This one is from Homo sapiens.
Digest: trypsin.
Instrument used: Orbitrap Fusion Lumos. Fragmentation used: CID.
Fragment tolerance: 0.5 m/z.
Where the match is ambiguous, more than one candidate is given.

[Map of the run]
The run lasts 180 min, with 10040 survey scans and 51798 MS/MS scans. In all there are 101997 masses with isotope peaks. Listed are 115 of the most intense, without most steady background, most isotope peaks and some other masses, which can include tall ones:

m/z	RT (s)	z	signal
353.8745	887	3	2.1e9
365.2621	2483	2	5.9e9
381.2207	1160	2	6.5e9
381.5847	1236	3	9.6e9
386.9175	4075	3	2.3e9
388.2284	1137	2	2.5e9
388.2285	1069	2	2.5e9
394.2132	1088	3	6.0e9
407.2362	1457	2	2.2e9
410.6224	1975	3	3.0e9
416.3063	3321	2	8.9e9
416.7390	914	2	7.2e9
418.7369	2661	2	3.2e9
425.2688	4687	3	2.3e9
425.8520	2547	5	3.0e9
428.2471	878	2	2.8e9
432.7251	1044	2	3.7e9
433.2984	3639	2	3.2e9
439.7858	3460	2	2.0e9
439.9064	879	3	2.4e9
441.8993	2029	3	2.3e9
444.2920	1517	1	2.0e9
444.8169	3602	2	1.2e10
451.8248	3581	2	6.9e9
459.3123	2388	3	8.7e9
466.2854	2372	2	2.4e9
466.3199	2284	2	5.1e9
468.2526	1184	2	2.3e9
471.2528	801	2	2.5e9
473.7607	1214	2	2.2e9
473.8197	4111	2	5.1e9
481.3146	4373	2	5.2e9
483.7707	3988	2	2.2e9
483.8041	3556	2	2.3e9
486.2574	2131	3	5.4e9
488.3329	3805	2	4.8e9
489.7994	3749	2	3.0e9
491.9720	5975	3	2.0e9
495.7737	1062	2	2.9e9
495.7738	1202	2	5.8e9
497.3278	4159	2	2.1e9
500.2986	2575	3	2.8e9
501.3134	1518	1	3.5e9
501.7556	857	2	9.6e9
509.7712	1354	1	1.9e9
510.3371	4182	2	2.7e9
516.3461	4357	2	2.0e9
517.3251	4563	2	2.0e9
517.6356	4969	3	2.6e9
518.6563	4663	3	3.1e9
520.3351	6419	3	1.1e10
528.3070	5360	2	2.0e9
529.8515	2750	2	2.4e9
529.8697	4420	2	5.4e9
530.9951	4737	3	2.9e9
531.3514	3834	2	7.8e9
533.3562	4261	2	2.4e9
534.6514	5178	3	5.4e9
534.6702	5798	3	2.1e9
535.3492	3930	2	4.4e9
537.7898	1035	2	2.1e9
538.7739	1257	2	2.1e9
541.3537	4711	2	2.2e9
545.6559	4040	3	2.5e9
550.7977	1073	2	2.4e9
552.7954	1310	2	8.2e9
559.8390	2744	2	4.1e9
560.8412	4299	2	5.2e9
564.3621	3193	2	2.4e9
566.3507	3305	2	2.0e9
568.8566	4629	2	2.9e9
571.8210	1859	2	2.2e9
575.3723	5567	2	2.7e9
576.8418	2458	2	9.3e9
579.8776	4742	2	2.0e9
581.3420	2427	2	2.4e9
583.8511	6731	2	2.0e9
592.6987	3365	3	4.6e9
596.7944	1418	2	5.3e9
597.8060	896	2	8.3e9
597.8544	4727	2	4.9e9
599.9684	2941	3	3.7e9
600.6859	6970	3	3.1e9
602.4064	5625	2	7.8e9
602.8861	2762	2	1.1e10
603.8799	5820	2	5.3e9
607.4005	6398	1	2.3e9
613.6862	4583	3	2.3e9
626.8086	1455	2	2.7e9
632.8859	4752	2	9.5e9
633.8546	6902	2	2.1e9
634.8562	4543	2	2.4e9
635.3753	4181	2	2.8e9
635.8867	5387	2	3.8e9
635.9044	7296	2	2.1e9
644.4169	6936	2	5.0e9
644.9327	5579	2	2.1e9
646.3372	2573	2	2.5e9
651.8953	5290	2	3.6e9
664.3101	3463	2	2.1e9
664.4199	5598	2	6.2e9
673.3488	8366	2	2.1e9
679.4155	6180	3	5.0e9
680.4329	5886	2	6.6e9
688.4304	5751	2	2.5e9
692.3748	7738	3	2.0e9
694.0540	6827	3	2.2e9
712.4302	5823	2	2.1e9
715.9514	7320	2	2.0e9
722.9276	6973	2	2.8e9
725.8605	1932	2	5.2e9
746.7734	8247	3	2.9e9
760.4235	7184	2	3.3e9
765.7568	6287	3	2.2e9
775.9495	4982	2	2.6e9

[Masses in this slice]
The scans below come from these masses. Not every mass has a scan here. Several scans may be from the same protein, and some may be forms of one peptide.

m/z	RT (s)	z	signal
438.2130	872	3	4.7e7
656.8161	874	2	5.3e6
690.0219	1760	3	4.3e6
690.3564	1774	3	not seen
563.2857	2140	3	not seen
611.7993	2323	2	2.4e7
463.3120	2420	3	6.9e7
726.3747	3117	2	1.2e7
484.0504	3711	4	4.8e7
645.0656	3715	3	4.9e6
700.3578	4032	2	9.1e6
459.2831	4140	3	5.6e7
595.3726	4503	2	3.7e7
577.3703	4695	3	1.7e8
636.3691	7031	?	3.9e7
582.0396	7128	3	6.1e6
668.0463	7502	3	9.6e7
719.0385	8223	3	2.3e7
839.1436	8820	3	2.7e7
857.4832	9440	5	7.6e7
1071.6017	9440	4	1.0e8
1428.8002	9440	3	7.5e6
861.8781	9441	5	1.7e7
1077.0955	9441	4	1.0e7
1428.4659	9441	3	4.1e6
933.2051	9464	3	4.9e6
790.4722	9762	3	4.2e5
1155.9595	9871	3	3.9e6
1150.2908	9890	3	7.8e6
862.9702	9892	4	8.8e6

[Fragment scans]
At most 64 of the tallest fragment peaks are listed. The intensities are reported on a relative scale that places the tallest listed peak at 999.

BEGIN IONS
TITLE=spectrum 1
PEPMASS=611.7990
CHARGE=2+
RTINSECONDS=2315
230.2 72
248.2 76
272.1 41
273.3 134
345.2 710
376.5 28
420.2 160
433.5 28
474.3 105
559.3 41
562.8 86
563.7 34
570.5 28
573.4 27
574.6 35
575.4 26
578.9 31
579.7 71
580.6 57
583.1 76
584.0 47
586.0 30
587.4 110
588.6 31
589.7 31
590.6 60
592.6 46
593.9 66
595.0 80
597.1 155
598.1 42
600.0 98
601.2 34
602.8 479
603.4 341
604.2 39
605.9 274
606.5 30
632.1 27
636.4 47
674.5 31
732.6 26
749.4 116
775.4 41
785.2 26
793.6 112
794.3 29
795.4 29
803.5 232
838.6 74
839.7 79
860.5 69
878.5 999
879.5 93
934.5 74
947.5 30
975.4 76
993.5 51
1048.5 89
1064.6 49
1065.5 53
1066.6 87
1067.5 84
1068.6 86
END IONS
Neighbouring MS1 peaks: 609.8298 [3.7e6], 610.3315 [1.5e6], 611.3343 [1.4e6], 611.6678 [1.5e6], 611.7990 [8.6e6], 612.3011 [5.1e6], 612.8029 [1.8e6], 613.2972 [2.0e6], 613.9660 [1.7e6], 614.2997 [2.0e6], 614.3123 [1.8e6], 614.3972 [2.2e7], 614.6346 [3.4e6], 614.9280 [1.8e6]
Candidate peptides: {"[TMT6plex]-N[Deamidated]EISEMNR": "99%"}
Protein: Keratin, type II cytoskeletal 7 (KRT7, P08729) (or a close relative)
Annotation: 272.1 y2-NH3, 345.2 b1, 420.2 y3, 474.3 b2, 559.3 a3, 587.4 b3, 588.6 b3 M+1, 602.8 precursor-H2O 2+, 636.4 y5, 674.5 b4, 749.4 y6, 775.4 a5, 803.5 b5, 860.5 y7-H2O, 878.5 y7, 879.5 y7 M+1, 934.5 b6, 1048.5 b7

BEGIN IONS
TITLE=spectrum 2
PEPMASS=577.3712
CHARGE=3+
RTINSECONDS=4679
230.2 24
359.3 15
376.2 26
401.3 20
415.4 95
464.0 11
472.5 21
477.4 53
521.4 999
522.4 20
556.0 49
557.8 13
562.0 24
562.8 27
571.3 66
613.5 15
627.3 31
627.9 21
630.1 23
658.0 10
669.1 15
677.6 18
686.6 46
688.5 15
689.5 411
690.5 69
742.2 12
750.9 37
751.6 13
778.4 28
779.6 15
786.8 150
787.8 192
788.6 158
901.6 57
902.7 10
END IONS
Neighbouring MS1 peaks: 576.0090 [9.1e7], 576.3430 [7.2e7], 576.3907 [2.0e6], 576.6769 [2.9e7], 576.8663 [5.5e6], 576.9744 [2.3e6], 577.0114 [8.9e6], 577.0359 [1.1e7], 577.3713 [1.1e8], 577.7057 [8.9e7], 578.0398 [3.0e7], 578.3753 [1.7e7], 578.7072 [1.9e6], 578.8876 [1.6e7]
Candidate peptides: {"[TMT6plex]-ELK[TMT6plex]PDIVTK[TMT6plex]": "99%"}
Protein: Serum response factor-binding protein 1 (SRFBP1, Q8NEF9)
Annotation: 376.2 y1, 415.4 b3 2+, 477.4 y2, 521.4 b5 2+, 627.3 b7 2+, 630.1 y7 2+, 686.6 y8 2+, 689.5 y4, 690.5 y4 M+1, 901.6 y6, 902.7 y6 M+1

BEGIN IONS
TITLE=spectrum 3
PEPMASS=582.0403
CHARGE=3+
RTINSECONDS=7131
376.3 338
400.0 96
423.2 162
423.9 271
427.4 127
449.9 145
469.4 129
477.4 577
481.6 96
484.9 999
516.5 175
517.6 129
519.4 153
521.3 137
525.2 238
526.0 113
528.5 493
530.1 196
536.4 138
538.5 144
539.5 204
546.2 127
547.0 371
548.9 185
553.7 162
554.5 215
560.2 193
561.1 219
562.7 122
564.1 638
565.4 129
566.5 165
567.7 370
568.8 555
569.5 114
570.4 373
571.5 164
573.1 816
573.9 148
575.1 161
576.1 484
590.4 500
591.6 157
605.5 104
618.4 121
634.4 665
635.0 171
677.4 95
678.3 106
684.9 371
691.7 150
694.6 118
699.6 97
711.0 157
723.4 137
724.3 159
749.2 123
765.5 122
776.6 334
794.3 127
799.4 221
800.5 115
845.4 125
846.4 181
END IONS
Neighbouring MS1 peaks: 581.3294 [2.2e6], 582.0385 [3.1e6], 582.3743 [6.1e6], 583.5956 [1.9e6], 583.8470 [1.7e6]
Candidate peptides: {"[TMT6plex]-RLIAVADSVLTK[TMT6plex]": "99%"}
Protein: E3 ubiquitin-protein ligase RNF213 (RNF213, Q63HN8)
Annotation: 376.3 y1, 427.4 b6 2+, 477.4 y2, 484.9 b7 2+, 528.5 b8 2+, 576.1 precursor-H2O 3+, 590.4 y3, 591.6 y3 M+1, 634.4 b10 2+, 684.9 b11 2+, 776.6 y5

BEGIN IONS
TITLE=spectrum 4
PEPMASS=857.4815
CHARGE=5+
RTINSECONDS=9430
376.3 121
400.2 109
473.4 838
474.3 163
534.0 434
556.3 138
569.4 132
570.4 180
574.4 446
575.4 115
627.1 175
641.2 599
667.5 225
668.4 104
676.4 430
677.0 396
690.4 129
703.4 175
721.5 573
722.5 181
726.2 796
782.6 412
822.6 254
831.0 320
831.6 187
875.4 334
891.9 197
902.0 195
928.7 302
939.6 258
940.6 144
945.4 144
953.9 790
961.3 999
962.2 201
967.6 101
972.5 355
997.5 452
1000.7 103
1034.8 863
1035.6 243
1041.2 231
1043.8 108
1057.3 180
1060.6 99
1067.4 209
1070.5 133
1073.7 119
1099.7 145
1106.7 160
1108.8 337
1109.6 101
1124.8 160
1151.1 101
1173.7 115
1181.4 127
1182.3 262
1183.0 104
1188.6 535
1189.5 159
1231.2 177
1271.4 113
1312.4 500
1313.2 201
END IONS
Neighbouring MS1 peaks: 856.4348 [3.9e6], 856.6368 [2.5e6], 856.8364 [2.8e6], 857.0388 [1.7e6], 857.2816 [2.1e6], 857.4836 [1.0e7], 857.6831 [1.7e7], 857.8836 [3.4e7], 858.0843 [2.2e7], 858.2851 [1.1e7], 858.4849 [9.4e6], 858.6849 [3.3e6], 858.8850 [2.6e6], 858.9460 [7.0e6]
Candidate peptides: {"[TMT6plex]-NPILWNVADVVIK[TMT6plex]FPEEEAPSTVLSQNLFTPK[TMT6plex]": "90%"}
Protein: Dolichyl-diphosphooligosaccharide--protein glycosyltransferase subunit 2 (RPN2, P04844)
Annotation: 376.3 y1, 473.4 y2, 474.3 y2 M+1, 556.3 y3-H2O, 574.4 y3, 575.4 y3 M+1, 667.5 b4, 668.4 b4 M+1, 703.4 y4-H2O, 721.5 y4, 722.5 y4 M+1, 782.6 y12 2+ or b12 2+, 831.0 y13 2+, 945.4 y21 3+, 961.3 b13 2+, 967.6 b6, 1034.8 b14 2+, 1108.8 y18 2+, 1182.3 y19 2+, 1312.4 b19 2+

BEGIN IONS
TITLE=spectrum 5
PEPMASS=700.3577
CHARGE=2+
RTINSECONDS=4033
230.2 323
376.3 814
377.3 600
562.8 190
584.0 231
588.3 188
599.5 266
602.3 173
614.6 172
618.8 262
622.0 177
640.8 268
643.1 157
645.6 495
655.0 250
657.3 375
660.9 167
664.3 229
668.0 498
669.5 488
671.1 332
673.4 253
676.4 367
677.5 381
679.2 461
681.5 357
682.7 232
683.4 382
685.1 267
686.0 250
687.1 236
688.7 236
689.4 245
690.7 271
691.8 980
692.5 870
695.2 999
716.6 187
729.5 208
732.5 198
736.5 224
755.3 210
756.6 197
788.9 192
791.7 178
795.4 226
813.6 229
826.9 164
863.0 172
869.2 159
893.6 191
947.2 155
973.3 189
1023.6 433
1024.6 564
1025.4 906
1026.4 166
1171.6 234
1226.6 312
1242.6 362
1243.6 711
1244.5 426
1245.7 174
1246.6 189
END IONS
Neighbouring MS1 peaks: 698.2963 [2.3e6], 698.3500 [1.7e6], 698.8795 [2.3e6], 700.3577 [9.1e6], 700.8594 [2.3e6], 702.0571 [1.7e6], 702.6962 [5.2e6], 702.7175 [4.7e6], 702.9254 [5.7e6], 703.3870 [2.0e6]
Candidate peptides: {"[TMT6plex]-FMC[Carbamidomethyl]SGPDK[TMT6plex]": "95%"}
Protein: Nonsense-mediated mRNA decay factor SMG8 (SMG8, Q8ND04)
Annotation: 376.3 y1, 588.3 y3, 645.6 y4, 691.8 precursor-H2O 2+, 732.5 y5, 755.3 b4, 1023.6 y7, 1024.6 b7

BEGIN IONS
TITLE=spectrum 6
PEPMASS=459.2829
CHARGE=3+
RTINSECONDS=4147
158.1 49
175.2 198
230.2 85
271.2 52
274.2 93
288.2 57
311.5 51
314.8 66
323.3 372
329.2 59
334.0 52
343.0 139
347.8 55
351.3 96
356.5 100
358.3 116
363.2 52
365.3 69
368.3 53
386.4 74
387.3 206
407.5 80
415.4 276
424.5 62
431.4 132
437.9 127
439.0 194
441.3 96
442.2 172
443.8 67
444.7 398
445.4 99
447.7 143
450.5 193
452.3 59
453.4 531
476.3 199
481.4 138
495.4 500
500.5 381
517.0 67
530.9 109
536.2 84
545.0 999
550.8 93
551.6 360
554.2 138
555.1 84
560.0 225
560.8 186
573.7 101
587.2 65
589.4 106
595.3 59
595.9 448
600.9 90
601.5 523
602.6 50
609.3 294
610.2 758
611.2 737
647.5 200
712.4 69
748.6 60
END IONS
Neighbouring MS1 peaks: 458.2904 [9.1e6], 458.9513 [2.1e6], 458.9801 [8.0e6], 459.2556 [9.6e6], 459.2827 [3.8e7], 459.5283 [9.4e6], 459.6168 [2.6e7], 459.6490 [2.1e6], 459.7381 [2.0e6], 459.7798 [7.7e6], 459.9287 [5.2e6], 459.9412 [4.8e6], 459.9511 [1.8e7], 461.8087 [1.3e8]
Candidate peptides: {"[TMT6plex]-RQNTFLVLR": "99%"}
Protein: Aspartate--tRNA ligase, mitochondrial (DARS2, Q6PI48)
Annotation: 158.1 y1-NH3, 175.2 y1, 288.2 y2, 314.8 b3 2+, 358.3 a1, 365.3 b4 2+, 386.4 b1, 387.3 y3, 439.0 b5 2+, 453.4 precursor-H2O 3+, 495.4 b6 2+, 500.5 y4, 545.0 b7 2+, 601.5 b8 2+, 647.5 y5, 748.6 y6

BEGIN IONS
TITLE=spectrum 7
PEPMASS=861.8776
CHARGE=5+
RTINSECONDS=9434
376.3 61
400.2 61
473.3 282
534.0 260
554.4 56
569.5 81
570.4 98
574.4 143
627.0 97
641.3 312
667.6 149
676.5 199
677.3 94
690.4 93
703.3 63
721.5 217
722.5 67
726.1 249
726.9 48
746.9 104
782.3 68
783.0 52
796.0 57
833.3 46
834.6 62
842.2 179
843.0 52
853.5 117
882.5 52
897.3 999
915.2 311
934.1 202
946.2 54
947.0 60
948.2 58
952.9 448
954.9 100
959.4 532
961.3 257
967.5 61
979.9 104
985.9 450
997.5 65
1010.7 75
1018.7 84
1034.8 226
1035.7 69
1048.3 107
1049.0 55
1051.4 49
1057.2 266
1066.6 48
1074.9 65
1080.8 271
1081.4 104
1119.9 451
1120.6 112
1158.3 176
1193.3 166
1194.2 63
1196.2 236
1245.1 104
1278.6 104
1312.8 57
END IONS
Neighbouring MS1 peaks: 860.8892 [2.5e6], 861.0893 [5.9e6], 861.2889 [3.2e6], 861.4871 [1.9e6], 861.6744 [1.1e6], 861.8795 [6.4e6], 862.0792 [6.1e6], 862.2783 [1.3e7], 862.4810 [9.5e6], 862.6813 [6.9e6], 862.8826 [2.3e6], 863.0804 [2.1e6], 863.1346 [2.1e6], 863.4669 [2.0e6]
Relative to scan 4, the neutral mass is about 21.98 Da heavier. Shared peaks include scan 4's b4, b6, b13 2+, b14 2+, y1, y2, y3 and y4. Shifted by that mass, divided by the ion's charge: scan 4's y18 2+ to 1119.9, y19 2+ to 1193.3, y21 3+ to 952.9.
Candidate peptides: {"[TMT6plex]-NPILWNVADVVIK[TMT6plex]FPEEEAPSTVLSQNLFTPK[TMT6plex] with a sodium ion in place of a proton (+21.982 Da) (unlocalised)": "90%"}
Protein: Dolichyl-diphosphooligosaccharide--protein glycosyltransferase subunit 2 (RPN2, P04844)
Annotation: 376.3 y1, 473.3 y2, 534.0 b7 2+, 554.4 b3, 569.5 b8 2+, 574.4 y3, 627.0 b9 2+, 667.6 b4, 676.5 b10 2+, 721.5 y4, 722.5 y4 M+1, 726.1 b11 2+, 834.6 y5, 853.5 b5, 915.2 y20 3+, 952.9 y21 3+, 961.3 b13 2+, 967.5 b6, 985.9 y22 3+, 1018.7 y23 3+, 1034.8 b14 2+, 1057.2 y24 3+, 1066.6 b7, 1080.8 y25 3+, 1119.9 y18 2+, 1193.3 y19 2+

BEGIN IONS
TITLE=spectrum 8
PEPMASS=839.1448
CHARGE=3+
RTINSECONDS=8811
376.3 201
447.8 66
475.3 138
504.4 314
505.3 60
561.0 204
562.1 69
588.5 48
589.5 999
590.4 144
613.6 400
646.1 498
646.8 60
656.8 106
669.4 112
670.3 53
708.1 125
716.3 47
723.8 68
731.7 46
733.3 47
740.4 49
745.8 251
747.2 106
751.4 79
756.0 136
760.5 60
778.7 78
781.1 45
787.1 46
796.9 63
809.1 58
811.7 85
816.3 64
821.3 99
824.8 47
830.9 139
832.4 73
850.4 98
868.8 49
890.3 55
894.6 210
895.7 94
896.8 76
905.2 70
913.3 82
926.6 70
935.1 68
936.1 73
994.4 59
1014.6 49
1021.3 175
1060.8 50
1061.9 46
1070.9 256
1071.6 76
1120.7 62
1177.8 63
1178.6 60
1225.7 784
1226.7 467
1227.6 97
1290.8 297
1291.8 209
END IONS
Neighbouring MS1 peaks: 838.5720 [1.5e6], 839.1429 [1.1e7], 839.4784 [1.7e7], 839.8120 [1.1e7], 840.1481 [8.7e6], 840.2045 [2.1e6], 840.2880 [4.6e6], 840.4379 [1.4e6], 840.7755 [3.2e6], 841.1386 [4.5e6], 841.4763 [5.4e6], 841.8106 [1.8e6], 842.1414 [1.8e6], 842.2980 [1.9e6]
Candidate peptides: {"[TMT6plex]-QPVDPQLLGIPDYFDIVK[TMT6plex]": "99%"}
Protein: Histone acetyltransferase p300 (EP300, Q09472) (or a close relative)
Annotation: 376.3 y1, 475.3 y2, 504.4 b7 2+, 561.0 b8 2+, 588.5 y3, 589.5 b9 2+, 613.6 y8 2+, 646.1 b10 2+, 669.4 b4, 670.3 b4 M+1, 811.7 y12 2+, 850.4 y5, 894.6 b6, 895.7 b6 M+1, 1021.3 b16 2+, 1070.9 b17 2+ or y17-H2O 2+, 1120.7 b8, 1177.8 b9, 1225.7 y8, 1226.7 y8 M+1, 1290.8 b10, 1291.8 b10 M+1

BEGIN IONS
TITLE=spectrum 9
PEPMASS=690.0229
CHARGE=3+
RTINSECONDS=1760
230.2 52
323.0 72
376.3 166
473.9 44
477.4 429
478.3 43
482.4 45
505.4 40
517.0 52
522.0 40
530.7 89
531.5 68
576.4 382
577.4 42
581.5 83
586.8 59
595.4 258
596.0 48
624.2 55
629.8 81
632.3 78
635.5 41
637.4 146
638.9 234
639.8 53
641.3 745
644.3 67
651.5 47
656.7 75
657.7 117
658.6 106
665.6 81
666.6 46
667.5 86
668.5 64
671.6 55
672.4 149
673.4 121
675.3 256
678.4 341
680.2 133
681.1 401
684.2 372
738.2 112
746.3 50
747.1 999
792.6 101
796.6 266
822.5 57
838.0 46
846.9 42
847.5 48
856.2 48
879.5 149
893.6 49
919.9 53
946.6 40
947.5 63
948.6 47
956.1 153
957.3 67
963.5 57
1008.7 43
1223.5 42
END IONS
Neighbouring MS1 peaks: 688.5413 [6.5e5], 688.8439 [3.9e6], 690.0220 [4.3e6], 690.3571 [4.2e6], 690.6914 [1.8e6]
Candidate peptides: {"[TMT6plex]-REENTSNESTDVTK[TMT6plex]": "99%"}
Protein: Histone acetyltransferase p300 (EP300, Q09472)
Annotation: 376.3 y1, 473.9 b6 2+, 477.4 y2, 478.3 y2 M+1, 530.7 b7 2+, 576.4 y3, 577.4 y3 M+1, 595.4 b8 2+, 629.8 b9-H2O 2+, 638.9 b9 2+, 644.3 b3, 684.2 precursor-H2O 3+, 738.2 b11-H2O 2+ or b11-NH3 2+, 747.1 b11 2+, 792.6 y5, 796.6 b12 2+, 838.0 b13-H2O 2+, 846.9 b13 2+, 879.5 y6, 946.6 b6

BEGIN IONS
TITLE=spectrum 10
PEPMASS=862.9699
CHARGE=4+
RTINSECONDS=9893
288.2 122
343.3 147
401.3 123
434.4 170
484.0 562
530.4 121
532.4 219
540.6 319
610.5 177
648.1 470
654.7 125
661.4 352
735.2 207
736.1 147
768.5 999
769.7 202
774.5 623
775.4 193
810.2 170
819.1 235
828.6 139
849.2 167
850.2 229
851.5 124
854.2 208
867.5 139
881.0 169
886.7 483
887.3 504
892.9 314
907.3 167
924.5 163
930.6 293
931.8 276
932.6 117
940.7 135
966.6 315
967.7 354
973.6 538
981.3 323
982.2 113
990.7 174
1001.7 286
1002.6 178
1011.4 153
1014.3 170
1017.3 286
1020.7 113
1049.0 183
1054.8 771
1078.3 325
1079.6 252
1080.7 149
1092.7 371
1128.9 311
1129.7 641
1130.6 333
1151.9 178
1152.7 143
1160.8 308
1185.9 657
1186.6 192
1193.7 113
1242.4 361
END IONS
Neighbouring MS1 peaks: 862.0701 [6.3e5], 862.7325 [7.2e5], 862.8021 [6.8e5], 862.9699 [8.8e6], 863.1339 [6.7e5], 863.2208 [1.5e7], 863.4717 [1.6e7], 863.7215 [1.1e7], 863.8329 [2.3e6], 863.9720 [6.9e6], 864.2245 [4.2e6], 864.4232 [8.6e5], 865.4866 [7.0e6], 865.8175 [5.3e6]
Candidate peptides: {"[TMT6plex]-LPGLEQVLNTQDVQDVQNVQNILEMLLR": "99%"}
Protein: E3 ubiquitin-protein ligase RNF213 (RNF213, Q63HN8)
Annotation: 288.2 y2, 343.3 b1, 401.3 y3, 532.4 y4, 610.5 b4, 661.4 y5, 774.5 y6, 775.4 y6 M+1, 867.5 b6, 907.3 y15 2+, 940.7 b15 2+, 966.6 b7, 981.3 b16-H2O 2+, 1001.7 y8, 1002.6 y8 M+1, 1014.3 y17 2+, 1078.3 y18 2+, 1079.6 b8, 1080.7 b8 M+1, 1128.9 y19 2+, 1129.7 y9, 1130.6 y9 M+1, 1151.9 b19-H2O 2+, 1160.8 b19 2+, 1185.9 y20 2+, 1193.7 b9, 1242.4 y21 2+

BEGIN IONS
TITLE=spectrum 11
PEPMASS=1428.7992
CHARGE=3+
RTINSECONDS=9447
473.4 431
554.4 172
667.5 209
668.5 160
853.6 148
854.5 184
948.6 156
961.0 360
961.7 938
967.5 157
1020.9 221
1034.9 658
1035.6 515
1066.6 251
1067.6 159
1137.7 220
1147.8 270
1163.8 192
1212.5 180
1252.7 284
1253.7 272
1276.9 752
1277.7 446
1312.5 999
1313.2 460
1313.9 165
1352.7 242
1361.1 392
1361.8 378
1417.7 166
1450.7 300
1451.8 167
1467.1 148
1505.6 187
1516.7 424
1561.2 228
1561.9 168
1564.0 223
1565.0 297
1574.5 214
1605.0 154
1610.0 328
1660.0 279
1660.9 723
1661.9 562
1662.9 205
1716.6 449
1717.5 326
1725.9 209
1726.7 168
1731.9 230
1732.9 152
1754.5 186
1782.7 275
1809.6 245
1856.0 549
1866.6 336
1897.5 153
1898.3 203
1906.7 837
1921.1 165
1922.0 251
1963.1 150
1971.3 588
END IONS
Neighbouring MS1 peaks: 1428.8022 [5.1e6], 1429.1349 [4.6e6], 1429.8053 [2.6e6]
Candidate peptides: {"[TMT6plex]-NPILWNVADVVIK[TMT6plex]FPEEEAPSTVLSQ[Deamidated]NLFTPK[TMT6plex]": "35%", "[TMT6plex]-NPILWNVADVVIK[TMT6plex]FPEEEAPSTVLSQN[Deamidated]LFTPK[TMT6plex]": "10%", "anything else": "55%"}
The peaks do not settle the modification site.
Protein: Dolichyl-diphosphooligosaccharide--protein glycosyltransferase subunit 2 (RPN2, P04844), if the peptide is right
Annotation under the best match: 473.4 y2, 554.4 b3, 667.5 b4, 853.6 b5, 948.6 y6, 961.0 b13 2+, 967.5 b6, 1034.9 b14 2+, 1066.6 b7, 1067.6 b7 M+1, 1137.7 b8, 1147.8 b16 2+, 1212.5 b17 2+, 1252.7 b9, 1253.7 b9 M+1, 1276.9 b18 2+, 1312.5 b19 2+, 1361.1 y20 2+ or b20 2+, 1417.7 y21 2+, 1450.7 b11, 1451.8 b11 M+1, 1467.1 y22 2+, 1516.7 y23 2+, 1561.2 b24 2+, 1564.0 b12, 1565.0 y12, 1574.5 y24 2+, 1610.0 y25 2+, 1716.6 y27 2+, 1725.9 b27 2+, 1782.7 b28 2+, 1809.6 y28 2+, 1856.0 b29 2+, 1897.5 b30-H2O 2+, 1906.7 b30 2+, 1921.1 b13, 1971.3 y31 2+

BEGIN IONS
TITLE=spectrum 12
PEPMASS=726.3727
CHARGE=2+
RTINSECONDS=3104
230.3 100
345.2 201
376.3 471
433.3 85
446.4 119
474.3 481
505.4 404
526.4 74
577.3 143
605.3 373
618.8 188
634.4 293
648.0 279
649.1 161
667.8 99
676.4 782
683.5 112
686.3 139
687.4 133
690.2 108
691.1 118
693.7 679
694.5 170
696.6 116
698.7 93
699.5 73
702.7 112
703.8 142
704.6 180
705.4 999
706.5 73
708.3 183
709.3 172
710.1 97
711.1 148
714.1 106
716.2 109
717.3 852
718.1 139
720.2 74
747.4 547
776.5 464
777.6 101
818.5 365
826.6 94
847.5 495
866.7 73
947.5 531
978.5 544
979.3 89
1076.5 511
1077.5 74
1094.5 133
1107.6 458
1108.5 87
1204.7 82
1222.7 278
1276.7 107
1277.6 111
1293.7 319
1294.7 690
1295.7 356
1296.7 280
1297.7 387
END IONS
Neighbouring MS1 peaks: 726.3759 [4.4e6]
Candidate peptides: {"[TMT6plex]-DEMAAAEEK[TMT6plex]": "99%"}
Protein: E3 ubiquitin-protein ligase RNF213 (RNF213, Q63HN8)
Annotation: 345.2 b1, 376.3 y1, 446.4 a2, 474.3 b2, 505.4 y2, 577.3 a3, 605.3 b3, 634.4 y3, 676.4 b4, 705.4 y4, 706.5 y4 M+1, 717.3 precursor-H2O 2+, 747.4 b5, 776.5 y5, 777.6 y5 M+1, 818.5 b6, 847.5 y6, 947.5 b7, 978.5 y7, 1076.5 b8, 1077.5 b8 M+1, 1107.6 y8, 1108.5 y8 M+1

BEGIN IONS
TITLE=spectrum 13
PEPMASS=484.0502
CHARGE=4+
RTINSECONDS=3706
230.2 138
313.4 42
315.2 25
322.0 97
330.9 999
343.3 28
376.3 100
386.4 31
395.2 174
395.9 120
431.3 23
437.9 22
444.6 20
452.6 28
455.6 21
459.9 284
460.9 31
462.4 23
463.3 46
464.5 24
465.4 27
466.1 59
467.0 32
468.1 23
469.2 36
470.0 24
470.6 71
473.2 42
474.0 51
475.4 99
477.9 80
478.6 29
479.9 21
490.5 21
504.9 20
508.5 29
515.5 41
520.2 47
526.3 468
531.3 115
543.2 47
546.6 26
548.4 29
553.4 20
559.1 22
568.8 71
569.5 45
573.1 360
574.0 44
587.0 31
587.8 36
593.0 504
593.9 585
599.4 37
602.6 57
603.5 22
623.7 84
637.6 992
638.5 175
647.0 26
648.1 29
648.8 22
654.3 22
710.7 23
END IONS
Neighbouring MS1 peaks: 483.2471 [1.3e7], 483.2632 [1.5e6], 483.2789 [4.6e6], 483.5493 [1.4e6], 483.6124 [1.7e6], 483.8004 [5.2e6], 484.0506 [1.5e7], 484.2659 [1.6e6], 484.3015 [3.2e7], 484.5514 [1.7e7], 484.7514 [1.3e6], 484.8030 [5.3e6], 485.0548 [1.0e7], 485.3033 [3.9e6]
Candidate peptides: {"[TMT6plex]-IFAK[TMT6plex]PEEQRK[TMT6plex]": "90%"}
Protein: Nucleolar GTP-binding protein 2 (GNL2, Q13823)
Annotation: 330.9 y3 2+, 343.3 b1, 376.3 y1, 395.2 y4 2+, 459.9 y5 2+ or b4 2+, 531.3 y9 3+, 573.1 b6 2+, 637.6 b7 2+

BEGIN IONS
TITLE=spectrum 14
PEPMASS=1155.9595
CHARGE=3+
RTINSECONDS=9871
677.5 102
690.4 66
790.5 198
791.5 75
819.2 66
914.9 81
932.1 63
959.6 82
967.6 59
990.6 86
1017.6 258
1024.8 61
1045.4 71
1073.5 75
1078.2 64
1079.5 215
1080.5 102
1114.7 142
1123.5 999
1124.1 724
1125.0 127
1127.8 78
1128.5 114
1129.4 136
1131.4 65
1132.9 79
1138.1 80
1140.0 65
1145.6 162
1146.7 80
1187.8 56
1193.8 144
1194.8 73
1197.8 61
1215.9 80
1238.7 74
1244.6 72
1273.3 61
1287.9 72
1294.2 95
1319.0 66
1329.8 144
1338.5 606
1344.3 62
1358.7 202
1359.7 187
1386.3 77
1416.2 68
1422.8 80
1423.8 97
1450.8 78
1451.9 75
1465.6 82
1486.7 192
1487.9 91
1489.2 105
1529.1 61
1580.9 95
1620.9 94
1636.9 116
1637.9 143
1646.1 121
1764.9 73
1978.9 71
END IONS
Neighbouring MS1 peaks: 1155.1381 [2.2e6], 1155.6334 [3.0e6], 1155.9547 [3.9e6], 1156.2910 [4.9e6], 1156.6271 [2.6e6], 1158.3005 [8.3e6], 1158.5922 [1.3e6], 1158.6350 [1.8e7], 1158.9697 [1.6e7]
Candidate peptides: {"[TMT6plex]-LPGLEQVLNTQDVQDVQNVQNILEM[Oxidation]LLR at M+1": "85%", "anything else": "15%"}
Protein: E3 ubiquitin-protein ligase RNF213 (RNF213, Q63HN8)
Annotation: 677.5 y5, 790.5 y6, 791.5 y6 M+1, 914.9 y15 2+, 1017.6 y8, 1079.5 b8, 1080.5 b8 M+1, 1145.6 y9, 1146.7 y9 M+1, 1193.8 b9 or y20 2+, 1215.9 b20-H2O 2+, 1244.6 y10, 1338.5 b22 2+, 1358.7 y11, 1359.7 y11 M+1, 1422.8 b11, 1486.7 y12, 1487.9 y12 M+1, 1636.9 b13, 1646.1 b27 2+, 1764.9 b14

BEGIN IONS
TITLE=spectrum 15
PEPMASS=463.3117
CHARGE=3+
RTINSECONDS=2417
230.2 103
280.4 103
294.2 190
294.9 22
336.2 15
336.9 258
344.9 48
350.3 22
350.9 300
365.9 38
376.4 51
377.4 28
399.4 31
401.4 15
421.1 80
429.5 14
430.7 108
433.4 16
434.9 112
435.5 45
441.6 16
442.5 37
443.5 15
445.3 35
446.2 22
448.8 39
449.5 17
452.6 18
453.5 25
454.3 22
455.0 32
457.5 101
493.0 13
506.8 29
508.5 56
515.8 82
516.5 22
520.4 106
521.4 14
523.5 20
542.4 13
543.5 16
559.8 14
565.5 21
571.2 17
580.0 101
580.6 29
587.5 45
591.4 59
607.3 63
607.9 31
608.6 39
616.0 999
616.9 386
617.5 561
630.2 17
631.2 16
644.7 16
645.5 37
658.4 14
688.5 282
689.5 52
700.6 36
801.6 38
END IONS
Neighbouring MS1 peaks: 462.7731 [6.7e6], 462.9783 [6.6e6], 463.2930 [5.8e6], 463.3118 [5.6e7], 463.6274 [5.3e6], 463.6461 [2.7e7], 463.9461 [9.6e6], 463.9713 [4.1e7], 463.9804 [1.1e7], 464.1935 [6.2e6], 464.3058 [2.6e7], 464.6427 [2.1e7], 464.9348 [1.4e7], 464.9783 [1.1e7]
Candidate peptides: {"[TMT6plex]-K[TMT6plex]LPAGSK[TMT6plex]": "98%"}
Protein: SIN3-HDAC complex-associated factor (SINHCAF, Q9NP50)
Annotation: 294.2 b1 2+, 344.9 y5 2+, 350.9 b2 2+, 376.4 y1, 399.4 b3 2+, 434.9 b4 2+, 457.5 precursor-H2O 3+, 520.4 y3, 521.4 y3 M+1, 587.5 b1, 591.4 y4, 688.5 y5, 689.5 y5 M+1, 700.6 b2, 801.6 y6

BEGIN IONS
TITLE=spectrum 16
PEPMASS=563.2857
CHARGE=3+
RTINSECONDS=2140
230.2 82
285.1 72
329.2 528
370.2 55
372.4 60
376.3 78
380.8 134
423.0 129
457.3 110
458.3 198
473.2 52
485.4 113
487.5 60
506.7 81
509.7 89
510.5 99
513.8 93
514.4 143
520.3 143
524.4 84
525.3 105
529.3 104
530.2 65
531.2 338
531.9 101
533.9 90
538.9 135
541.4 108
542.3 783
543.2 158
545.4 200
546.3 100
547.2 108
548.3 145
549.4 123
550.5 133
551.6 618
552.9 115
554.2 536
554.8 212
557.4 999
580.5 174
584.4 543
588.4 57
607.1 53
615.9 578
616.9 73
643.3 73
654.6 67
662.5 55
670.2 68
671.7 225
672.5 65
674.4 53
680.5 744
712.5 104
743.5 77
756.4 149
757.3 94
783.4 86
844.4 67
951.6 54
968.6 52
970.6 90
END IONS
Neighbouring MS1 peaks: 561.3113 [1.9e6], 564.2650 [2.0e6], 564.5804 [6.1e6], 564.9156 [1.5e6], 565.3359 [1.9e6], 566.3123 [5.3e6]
Candidate peptides: {"[TMT6plex]-GVVEETSNNAEPGR": "99%"}
Protein: Bridge-like lipid transfer protein family member 1 (BLTP1, Q2LD37)
Annotation: 329.2 y3, 370.2 y7-H2O 2+, 423.0 y8 2+ or b6 2+, 457.3 a3 or b7-H2O 2+, 458.3 y4, 473.2 y9 2+, 485.4 b3, 514.4 b8-H2O 2+, 529.3 y5, 557.4 precursor-H2O 3+, 580.5 b9 2+, 615.9 b10 2+, 643.3 y6, 680.5 b11 2+, 743.5 b5

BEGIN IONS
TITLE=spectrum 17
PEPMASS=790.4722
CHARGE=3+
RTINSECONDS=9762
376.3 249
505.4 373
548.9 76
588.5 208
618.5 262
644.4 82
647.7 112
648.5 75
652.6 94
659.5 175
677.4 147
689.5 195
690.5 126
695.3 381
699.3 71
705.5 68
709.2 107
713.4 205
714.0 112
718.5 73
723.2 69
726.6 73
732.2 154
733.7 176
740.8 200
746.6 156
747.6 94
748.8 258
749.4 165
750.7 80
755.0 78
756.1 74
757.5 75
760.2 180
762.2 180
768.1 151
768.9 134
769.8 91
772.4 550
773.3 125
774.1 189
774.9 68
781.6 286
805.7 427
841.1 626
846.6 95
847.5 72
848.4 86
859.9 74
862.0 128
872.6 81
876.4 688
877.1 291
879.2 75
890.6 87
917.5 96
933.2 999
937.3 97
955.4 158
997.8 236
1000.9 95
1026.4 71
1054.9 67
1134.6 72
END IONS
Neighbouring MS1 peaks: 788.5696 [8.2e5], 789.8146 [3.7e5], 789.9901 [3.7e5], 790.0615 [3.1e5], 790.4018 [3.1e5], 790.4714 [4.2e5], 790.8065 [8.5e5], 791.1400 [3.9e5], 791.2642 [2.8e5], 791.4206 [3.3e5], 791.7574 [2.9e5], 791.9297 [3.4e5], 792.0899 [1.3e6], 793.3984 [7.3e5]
Candidate peptides: {"[TMT6plex]-VNIEVQLASELAIAAIEK[TMT6plex]": "90%"}
Protein: Large ribosomal subunit protein uL15m (MRPL15, Q9P015)
Annotation: 376.3 y1, 505.4 y2, 618.5 y3, 689.5 y4, 713.4 b11 2+, 805.7 b13 2+, 841.1 b14 2+, 876.4 b15 2+, 933.2 b16 2+, 997.8 b17 2+

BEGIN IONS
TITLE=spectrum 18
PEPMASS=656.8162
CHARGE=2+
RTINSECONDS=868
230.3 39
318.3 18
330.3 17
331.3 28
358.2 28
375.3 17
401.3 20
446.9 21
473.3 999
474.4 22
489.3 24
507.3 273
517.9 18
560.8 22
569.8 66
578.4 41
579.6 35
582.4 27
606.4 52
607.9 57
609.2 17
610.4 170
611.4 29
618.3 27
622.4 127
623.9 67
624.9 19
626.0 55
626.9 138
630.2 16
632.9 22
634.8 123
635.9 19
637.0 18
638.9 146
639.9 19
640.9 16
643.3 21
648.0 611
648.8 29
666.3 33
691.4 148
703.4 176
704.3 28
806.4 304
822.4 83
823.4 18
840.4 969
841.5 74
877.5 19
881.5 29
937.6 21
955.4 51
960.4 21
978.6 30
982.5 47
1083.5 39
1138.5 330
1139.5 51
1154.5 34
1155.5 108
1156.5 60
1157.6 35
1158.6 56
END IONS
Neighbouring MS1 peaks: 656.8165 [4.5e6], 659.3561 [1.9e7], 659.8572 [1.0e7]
Candidate peptides: {"[TMT6plex]-QDHPGQMDR": "99%"}
Protein: E3 ubiquitin-protein ligase RNF213 (RNF213, Q63HN8)
Annotation: 330.3 a1, 358.2 b1, 473.3 b2, 474.4 b2 M+1, 582.4 a3, 606.4 y5, 610.4 b3, 611.4 b3 M+1, 648.0 precursor-H2O 2+, 703.4 y6, 704.3 y6 M+1, 822.4 y7-H2O, 840.4 y7, 841.5 y7 M+1, 955.4 y8, 1138.5 b8, 1139.5 b8 M+1

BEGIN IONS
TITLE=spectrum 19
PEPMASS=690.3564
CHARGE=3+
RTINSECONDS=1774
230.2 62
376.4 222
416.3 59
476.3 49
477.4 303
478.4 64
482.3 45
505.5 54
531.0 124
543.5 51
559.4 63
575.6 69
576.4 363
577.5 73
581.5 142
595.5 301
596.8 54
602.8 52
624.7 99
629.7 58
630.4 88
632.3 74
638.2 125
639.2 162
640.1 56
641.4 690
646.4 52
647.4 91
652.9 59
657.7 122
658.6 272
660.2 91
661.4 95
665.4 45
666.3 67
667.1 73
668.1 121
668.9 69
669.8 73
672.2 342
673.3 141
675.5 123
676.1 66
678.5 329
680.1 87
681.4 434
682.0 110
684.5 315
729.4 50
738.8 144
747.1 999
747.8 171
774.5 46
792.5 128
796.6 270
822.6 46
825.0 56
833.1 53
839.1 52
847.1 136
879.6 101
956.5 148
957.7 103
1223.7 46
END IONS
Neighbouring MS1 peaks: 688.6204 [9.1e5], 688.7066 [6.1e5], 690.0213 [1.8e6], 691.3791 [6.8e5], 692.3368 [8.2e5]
Candidate peptides: {"[TMT6plex]-REENTSNESTDVTK[TMT6plex] at M+1": "80%", "anything else": "20%"}
Protein: Histone acetyltransferase p300 (EP300, Q09472), if the peptide is right
Annotation: 376.4 y1, 477.4 y2, 478.4 y2 M+1, 531.0 b7 2+, 559.4 y3-NH3, 576.4 y3, 577.5 y3 M+1, 595.5 b8 2+, 639.2 b9 2+, 684.5 precursor-H2O 3+, 747.1 b11 2+, 774.5 y5-H2O, 792.5 y5, 796.6 b12 2+, 847.1 b13 2+, 879.6 y6

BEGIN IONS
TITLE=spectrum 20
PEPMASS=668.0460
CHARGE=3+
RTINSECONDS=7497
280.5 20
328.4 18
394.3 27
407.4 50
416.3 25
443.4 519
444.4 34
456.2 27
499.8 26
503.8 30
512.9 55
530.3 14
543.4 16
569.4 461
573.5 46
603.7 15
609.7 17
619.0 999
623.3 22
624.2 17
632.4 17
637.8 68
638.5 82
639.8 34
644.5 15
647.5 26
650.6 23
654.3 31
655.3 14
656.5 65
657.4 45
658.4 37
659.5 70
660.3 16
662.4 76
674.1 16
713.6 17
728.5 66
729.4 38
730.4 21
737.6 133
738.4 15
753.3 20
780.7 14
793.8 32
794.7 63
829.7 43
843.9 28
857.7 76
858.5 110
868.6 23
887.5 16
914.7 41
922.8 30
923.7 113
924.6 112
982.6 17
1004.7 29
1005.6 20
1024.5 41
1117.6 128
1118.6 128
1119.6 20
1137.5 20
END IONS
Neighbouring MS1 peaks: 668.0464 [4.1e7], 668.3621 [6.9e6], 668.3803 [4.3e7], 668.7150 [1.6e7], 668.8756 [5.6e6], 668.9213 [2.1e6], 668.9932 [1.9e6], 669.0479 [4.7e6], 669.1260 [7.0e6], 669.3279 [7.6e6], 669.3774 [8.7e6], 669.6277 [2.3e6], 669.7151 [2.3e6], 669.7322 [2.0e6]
Candidate peptides: {"[TMT6plex]-SSRLPDIFEAQIAGLR": "99%"}
Protein: Keratin, type II cytoskeletal 7 (KRT7, P08729) (or a close relative)
Annotation: 416.3 y4, 443.4 b6 2+, 499.8 b7 2+, 573.5 b8 2+, 637.8 b9 2+, 728.5 y7, 729.4 y7 M+1, 737.6 b11 2+, 829.7 b13 2+, 868.6 b6-NH3, 914.7 b15 2+, 1004.7 y9, 1005.6 y9 M+1, 1117.6 y10

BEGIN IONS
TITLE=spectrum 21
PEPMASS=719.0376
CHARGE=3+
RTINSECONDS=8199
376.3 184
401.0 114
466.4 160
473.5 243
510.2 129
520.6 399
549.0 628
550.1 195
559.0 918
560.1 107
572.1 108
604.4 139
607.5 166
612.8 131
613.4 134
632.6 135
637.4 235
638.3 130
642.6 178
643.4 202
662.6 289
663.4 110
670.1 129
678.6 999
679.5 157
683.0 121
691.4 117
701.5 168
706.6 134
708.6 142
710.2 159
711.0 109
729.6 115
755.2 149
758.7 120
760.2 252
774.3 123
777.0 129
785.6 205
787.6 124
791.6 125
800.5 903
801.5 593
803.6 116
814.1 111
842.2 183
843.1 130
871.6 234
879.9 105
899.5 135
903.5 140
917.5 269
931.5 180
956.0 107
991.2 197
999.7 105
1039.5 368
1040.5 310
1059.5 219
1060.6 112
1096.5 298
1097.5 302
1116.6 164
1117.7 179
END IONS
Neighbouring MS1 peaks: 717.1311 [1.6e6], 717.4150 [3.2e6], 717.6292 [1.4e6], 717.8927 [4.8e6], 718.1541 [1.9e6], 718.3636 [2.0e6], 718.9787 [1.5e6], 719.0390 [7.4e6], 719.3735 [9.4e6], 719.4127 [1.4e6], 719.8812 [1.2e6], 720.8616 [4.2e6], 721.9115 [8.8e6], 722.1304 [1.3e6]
Candidate peptides: {"[TMT6plex]-TIVADAMQGPAAYSDLFR": "98%"}
Protein: E3 ubiquitin-protein ligase RNF213 (RNF213, Q63HN8)
Annotation: 520.6 y9 2+, 549.0 y10 2+, 559.0 b9 2+, 607.5 b10 2+, 612.8 y11 2+, 637.4 y5, 638.3 y5 M+1, 678.6 b12 2+ or y12 2+, 729.6 b5, 760.2 b13 2+, 800.5 y6 or b6, 803.6 b14 2+, 871.6 y7, 917.5 b16 2+, 931.5 b7, 991.2 b17 2+, 1039.5 y9, 1040.5 y9 M+1, 1059.5 b8, 1060.6 b8 M+1, 1096.5 y10, 1116.6 b9

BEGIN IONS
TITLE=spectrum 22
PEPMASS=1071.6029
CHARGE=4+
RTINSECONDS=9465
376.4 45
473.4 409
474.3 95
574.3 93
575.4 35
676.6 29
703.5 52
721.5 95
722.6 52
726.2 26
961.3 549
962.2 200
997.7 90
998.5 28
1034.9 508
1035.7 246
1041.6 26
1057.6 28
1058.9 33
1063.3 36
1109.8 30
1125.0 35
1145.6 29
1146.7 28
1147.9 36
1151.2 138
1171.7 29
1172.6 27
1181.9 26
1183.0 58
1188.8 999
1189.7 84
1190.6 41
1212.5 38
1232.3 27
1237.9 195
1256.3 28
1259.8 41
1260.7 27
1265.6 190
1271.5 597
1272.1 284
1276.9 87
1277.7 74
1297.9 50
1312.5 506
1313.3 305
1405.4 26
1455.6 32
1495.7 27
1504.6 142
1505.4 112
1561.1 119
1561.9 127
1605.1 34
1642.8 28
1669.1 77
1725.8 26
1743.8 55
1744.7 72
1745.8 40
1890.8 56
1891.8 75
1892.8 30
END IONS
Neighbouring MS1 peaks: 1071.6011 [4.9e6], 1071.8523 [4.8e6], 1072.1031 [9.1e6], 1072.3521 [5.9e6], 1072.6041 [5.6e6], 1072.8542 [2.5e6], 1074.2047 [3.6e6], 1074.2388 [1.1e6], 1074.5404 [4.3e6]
Same neutral mass as scan 4, at another charge. The peaks in common include that scan's b13 2+, b14 2+, b19 2+, y1, y2, y3 and y4.
Candidate peptides: {"[TMT6plex]-NPILWNVADVVIK[TMT6plex]FPEEEAPSTVLSQNLFTPK[TMT6plex]": "90%"}
Protein: Dolichyl-diphosphooligosaccharide--protein glycosyltransferase subunit 2 (RPN2, P04844)
Annotation: 376.4 y1, 473.4 y2, 474.3 y2 M+1, 574.3 y3, 575.4 y3 M+1, 703.5 y4-H2O, 721.5 y4, 722.6 y4 M+1, 961.3 b13 2+, 1034.9 b14 2+, 1109.8 a8, 1147.9 b16 2+, 1212.5 b17 2+, 1259.8 y9-NH3, 1260.7 y9-NH3 M+1, 1276.9 y9 or b18 2+, 1312.5 b19 2+, 1504.6 b23 2+, 1561.1 b24 2+, 1725.8 b27 2+

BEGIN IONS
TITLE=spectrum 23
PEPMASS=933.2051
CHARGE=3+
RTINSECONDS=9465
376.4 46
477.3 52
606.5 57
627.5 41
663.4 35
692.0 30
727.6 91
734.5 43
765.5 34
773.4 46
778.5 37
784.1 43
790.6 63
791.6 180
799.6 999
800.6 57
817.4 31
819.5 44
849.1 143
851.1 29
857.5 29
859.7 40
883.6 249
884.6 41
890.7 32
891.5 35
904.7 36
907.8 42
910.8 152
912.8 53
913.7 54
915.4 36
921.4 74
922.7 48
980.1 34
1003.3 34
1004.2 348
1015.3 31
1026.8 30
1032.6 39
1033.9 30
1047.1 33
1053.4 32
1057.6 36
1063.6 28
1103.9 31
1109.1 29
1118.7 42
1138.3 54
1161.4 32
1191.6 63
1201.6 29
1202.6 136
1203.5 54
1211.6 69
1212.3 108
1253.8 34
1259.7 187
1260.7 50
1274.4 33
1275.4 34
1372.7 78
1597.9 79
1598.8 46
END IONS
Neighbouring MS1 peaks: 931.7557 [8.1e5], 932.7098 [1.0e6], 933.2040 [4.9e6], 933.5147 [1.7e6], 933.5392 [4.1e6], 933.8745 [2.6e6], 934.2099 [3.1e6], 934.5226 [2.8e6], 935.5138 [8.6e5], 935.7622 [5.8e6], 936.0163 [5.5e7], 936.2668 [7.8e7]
Candidate peptides: {"[TMT6plex]-DIQTLILQVEALQAQLGEQTK[TMT6plex]": "90%"}
Protein: Coiled-coil domain-containing protein 77 (CCDC77, Q9BR77)
Annotation: 376.4 y1, 477.3 y2, 692.0 b10 2+, 727.6 b11 2+, 734.5 y4, 784.1 b12 2+, 791.6 y5, 883.6 b14 2+, 904.7 y6, 913.7 b6, 1004.2 b16 2+, 1026.8 b7, 1202.6 b20-H2O 2+, 1253.8 b9

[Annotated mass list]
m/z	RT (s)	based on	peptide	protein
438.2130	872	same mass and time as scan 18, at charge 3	[TMT6plex]-QDHPGQMDR	RNF213
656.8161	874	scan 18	[TMT6plex]-QDHPGQMDR	RNF213
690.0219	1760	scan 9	[TMT6plex]-REENTSNESTDVTK[TMT6plex]	EP300
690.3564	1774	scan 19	[TMT6plex]-REENTSNESTDVTK[TMT6plex] at M+1 (uncertain)	EP300, if the peptide is right
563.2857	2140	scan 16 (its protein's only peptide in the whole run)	[TMT6plex]-GVVEETSNNAEPGR	BLTP1 (rests on one peptide)
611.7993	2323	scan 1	[TMT6plex]-N[Deamidated]EISEMNR	KRT7 (or a close relative)
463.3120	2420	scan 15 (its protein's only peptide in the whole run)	[TMT6plex]-K[TMT6plex]LPAGSK[TMT6plex]	SINHCAF (rests on one peptide)
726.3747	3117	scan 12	[TMT6plex]-DEMAAAEEK[TMT6plex]	RNF213
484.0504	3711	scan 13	[TMT6plex]-IFAK[TMT6plex]PEEQRK[TMT6plex]	GNL2
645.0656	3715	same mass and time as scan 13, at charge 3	[TMT6plex]-IFAK[TMT6plex]PEEQRK[TMT6plex]	GNL2
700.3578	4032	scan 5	[TMT6plex]-FMC[Carbamidomethyl]SGPDK[TMT6plex]	SMG8
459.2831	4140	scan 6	[TMT6plex]-RQNTFLVLR	DARS2
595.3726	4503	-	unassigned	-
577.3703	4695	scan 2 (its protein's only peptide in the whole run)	[TMT6plex]-ELK[TMT6plex]PDIVTK[TMT6plex]	SRFBP1 (rests on one peptide)
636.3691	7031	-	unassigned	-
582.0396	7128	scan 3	[TMT6plex]-RLIAVADSVLTK[TMT6plex]	RNF213
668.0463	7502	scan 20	[TMT6plex]-SSRLPDIFEAQIAGLR	KRT7 (or a close relative)
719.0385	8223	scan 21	[TMT6plex]-TIVADAMQGPAAYSDLFR	RNF213
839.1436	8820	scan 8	[TMT6plex]-QPVDPQLLGIPDYFDIVK[TMT6plex]	EP300 (or a close relative)
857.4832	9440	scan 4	[TMT6plex]-NPILWNVADVVIK[TMT6plex]FPEEEAPSTVLSQNLFTPK[TMT6plex]	RPN2
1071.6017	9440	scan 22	[TMT6plex]-NPILWNVADVVIK[TMT6plex]FPEEEAPSTVLSQNLFTPK[TMT6plex]	RPN2
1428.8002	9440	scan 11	[TMT6plex]-NPILWNVADVVIK[TMT6plex]FPEEEAPSTVLSQ[Deamidated]NLFTPK[TMT6plex] (only a guess)	RPN2, if the peptide is right
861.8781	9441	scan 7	[TMT6plex]-NPILWNVADVVIK[TMT6plex]FPEEEAPSTVLSQNLFTPK[TMT6plex], carrying a sodium ion in place of a proton (+21.982 Da) at an undetermined site	RPN2
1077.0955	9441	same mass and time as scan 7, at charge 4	[TMT6plex]-NPILWNVADVVIK[TMT6plex]FPEEEAPSTVLSQNLFTPK[TMT6plex] + a sodium ion in place of a proton (+21.982 Da) (site open)	RPN2
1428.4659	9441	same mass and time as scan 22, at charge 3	[TMT6plex]-NPILWNVADVVIK[TMT6plex]FPEEEAPSTVLSQNLFTPK[TMT6plex]	RPN2
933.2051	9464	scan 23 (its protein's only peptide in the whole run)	[TMT6plex]-DIQTLILQVEALQAQLGEQTK[TMT6plex]	CCDC77 (rests on one peptide)
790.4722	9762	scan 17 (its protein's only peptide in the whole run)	[TMT6plex]-VNIEVQLASELAIAAIEK[TMT6plex]	MRPL15 (rests on one peptide)
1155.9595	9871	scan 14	[TMT6plex]-LPGLEQVLNTQDVQDVQNVQNILEM[Oxidation]LLR at M+1	RNF213
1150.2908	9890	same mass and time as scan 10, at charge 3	[TMT6plex]-LPGLEQVLNTQDVQDVQNVQNILEMLLR	RNF213
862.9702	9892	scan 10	[TMT6plex]-LPGLEQVLNTQDVQDVQNVQNILEMLLR	RNF213

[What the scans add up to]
- Scans 1 and 20: 2 peptides of Keratin, type II cytoskeletal 7 (KRT7, P08729). These scans cover residues 134-149 and 306-313 of its 469 residues.
- Scans 3, 10, 12, 14, 18 and 21: 5 peptides of E3 ubiquitin-protein ligase RNF213 (RNF213, Q63HN8). These scans cover residues 319-327, 799-826, 1080-1091, 2780-2797 and 4318-4326 of its 5207 residues.
- Scans 8 and 9: 2 peptides of Histone acetyltransferase p300 (EP300, Q09472). These scans cover residues 1077-1094 and 1529-1542 of its 2414 residues. 1 of the peptides could also come from a close relative. Scan 19 may belong here too.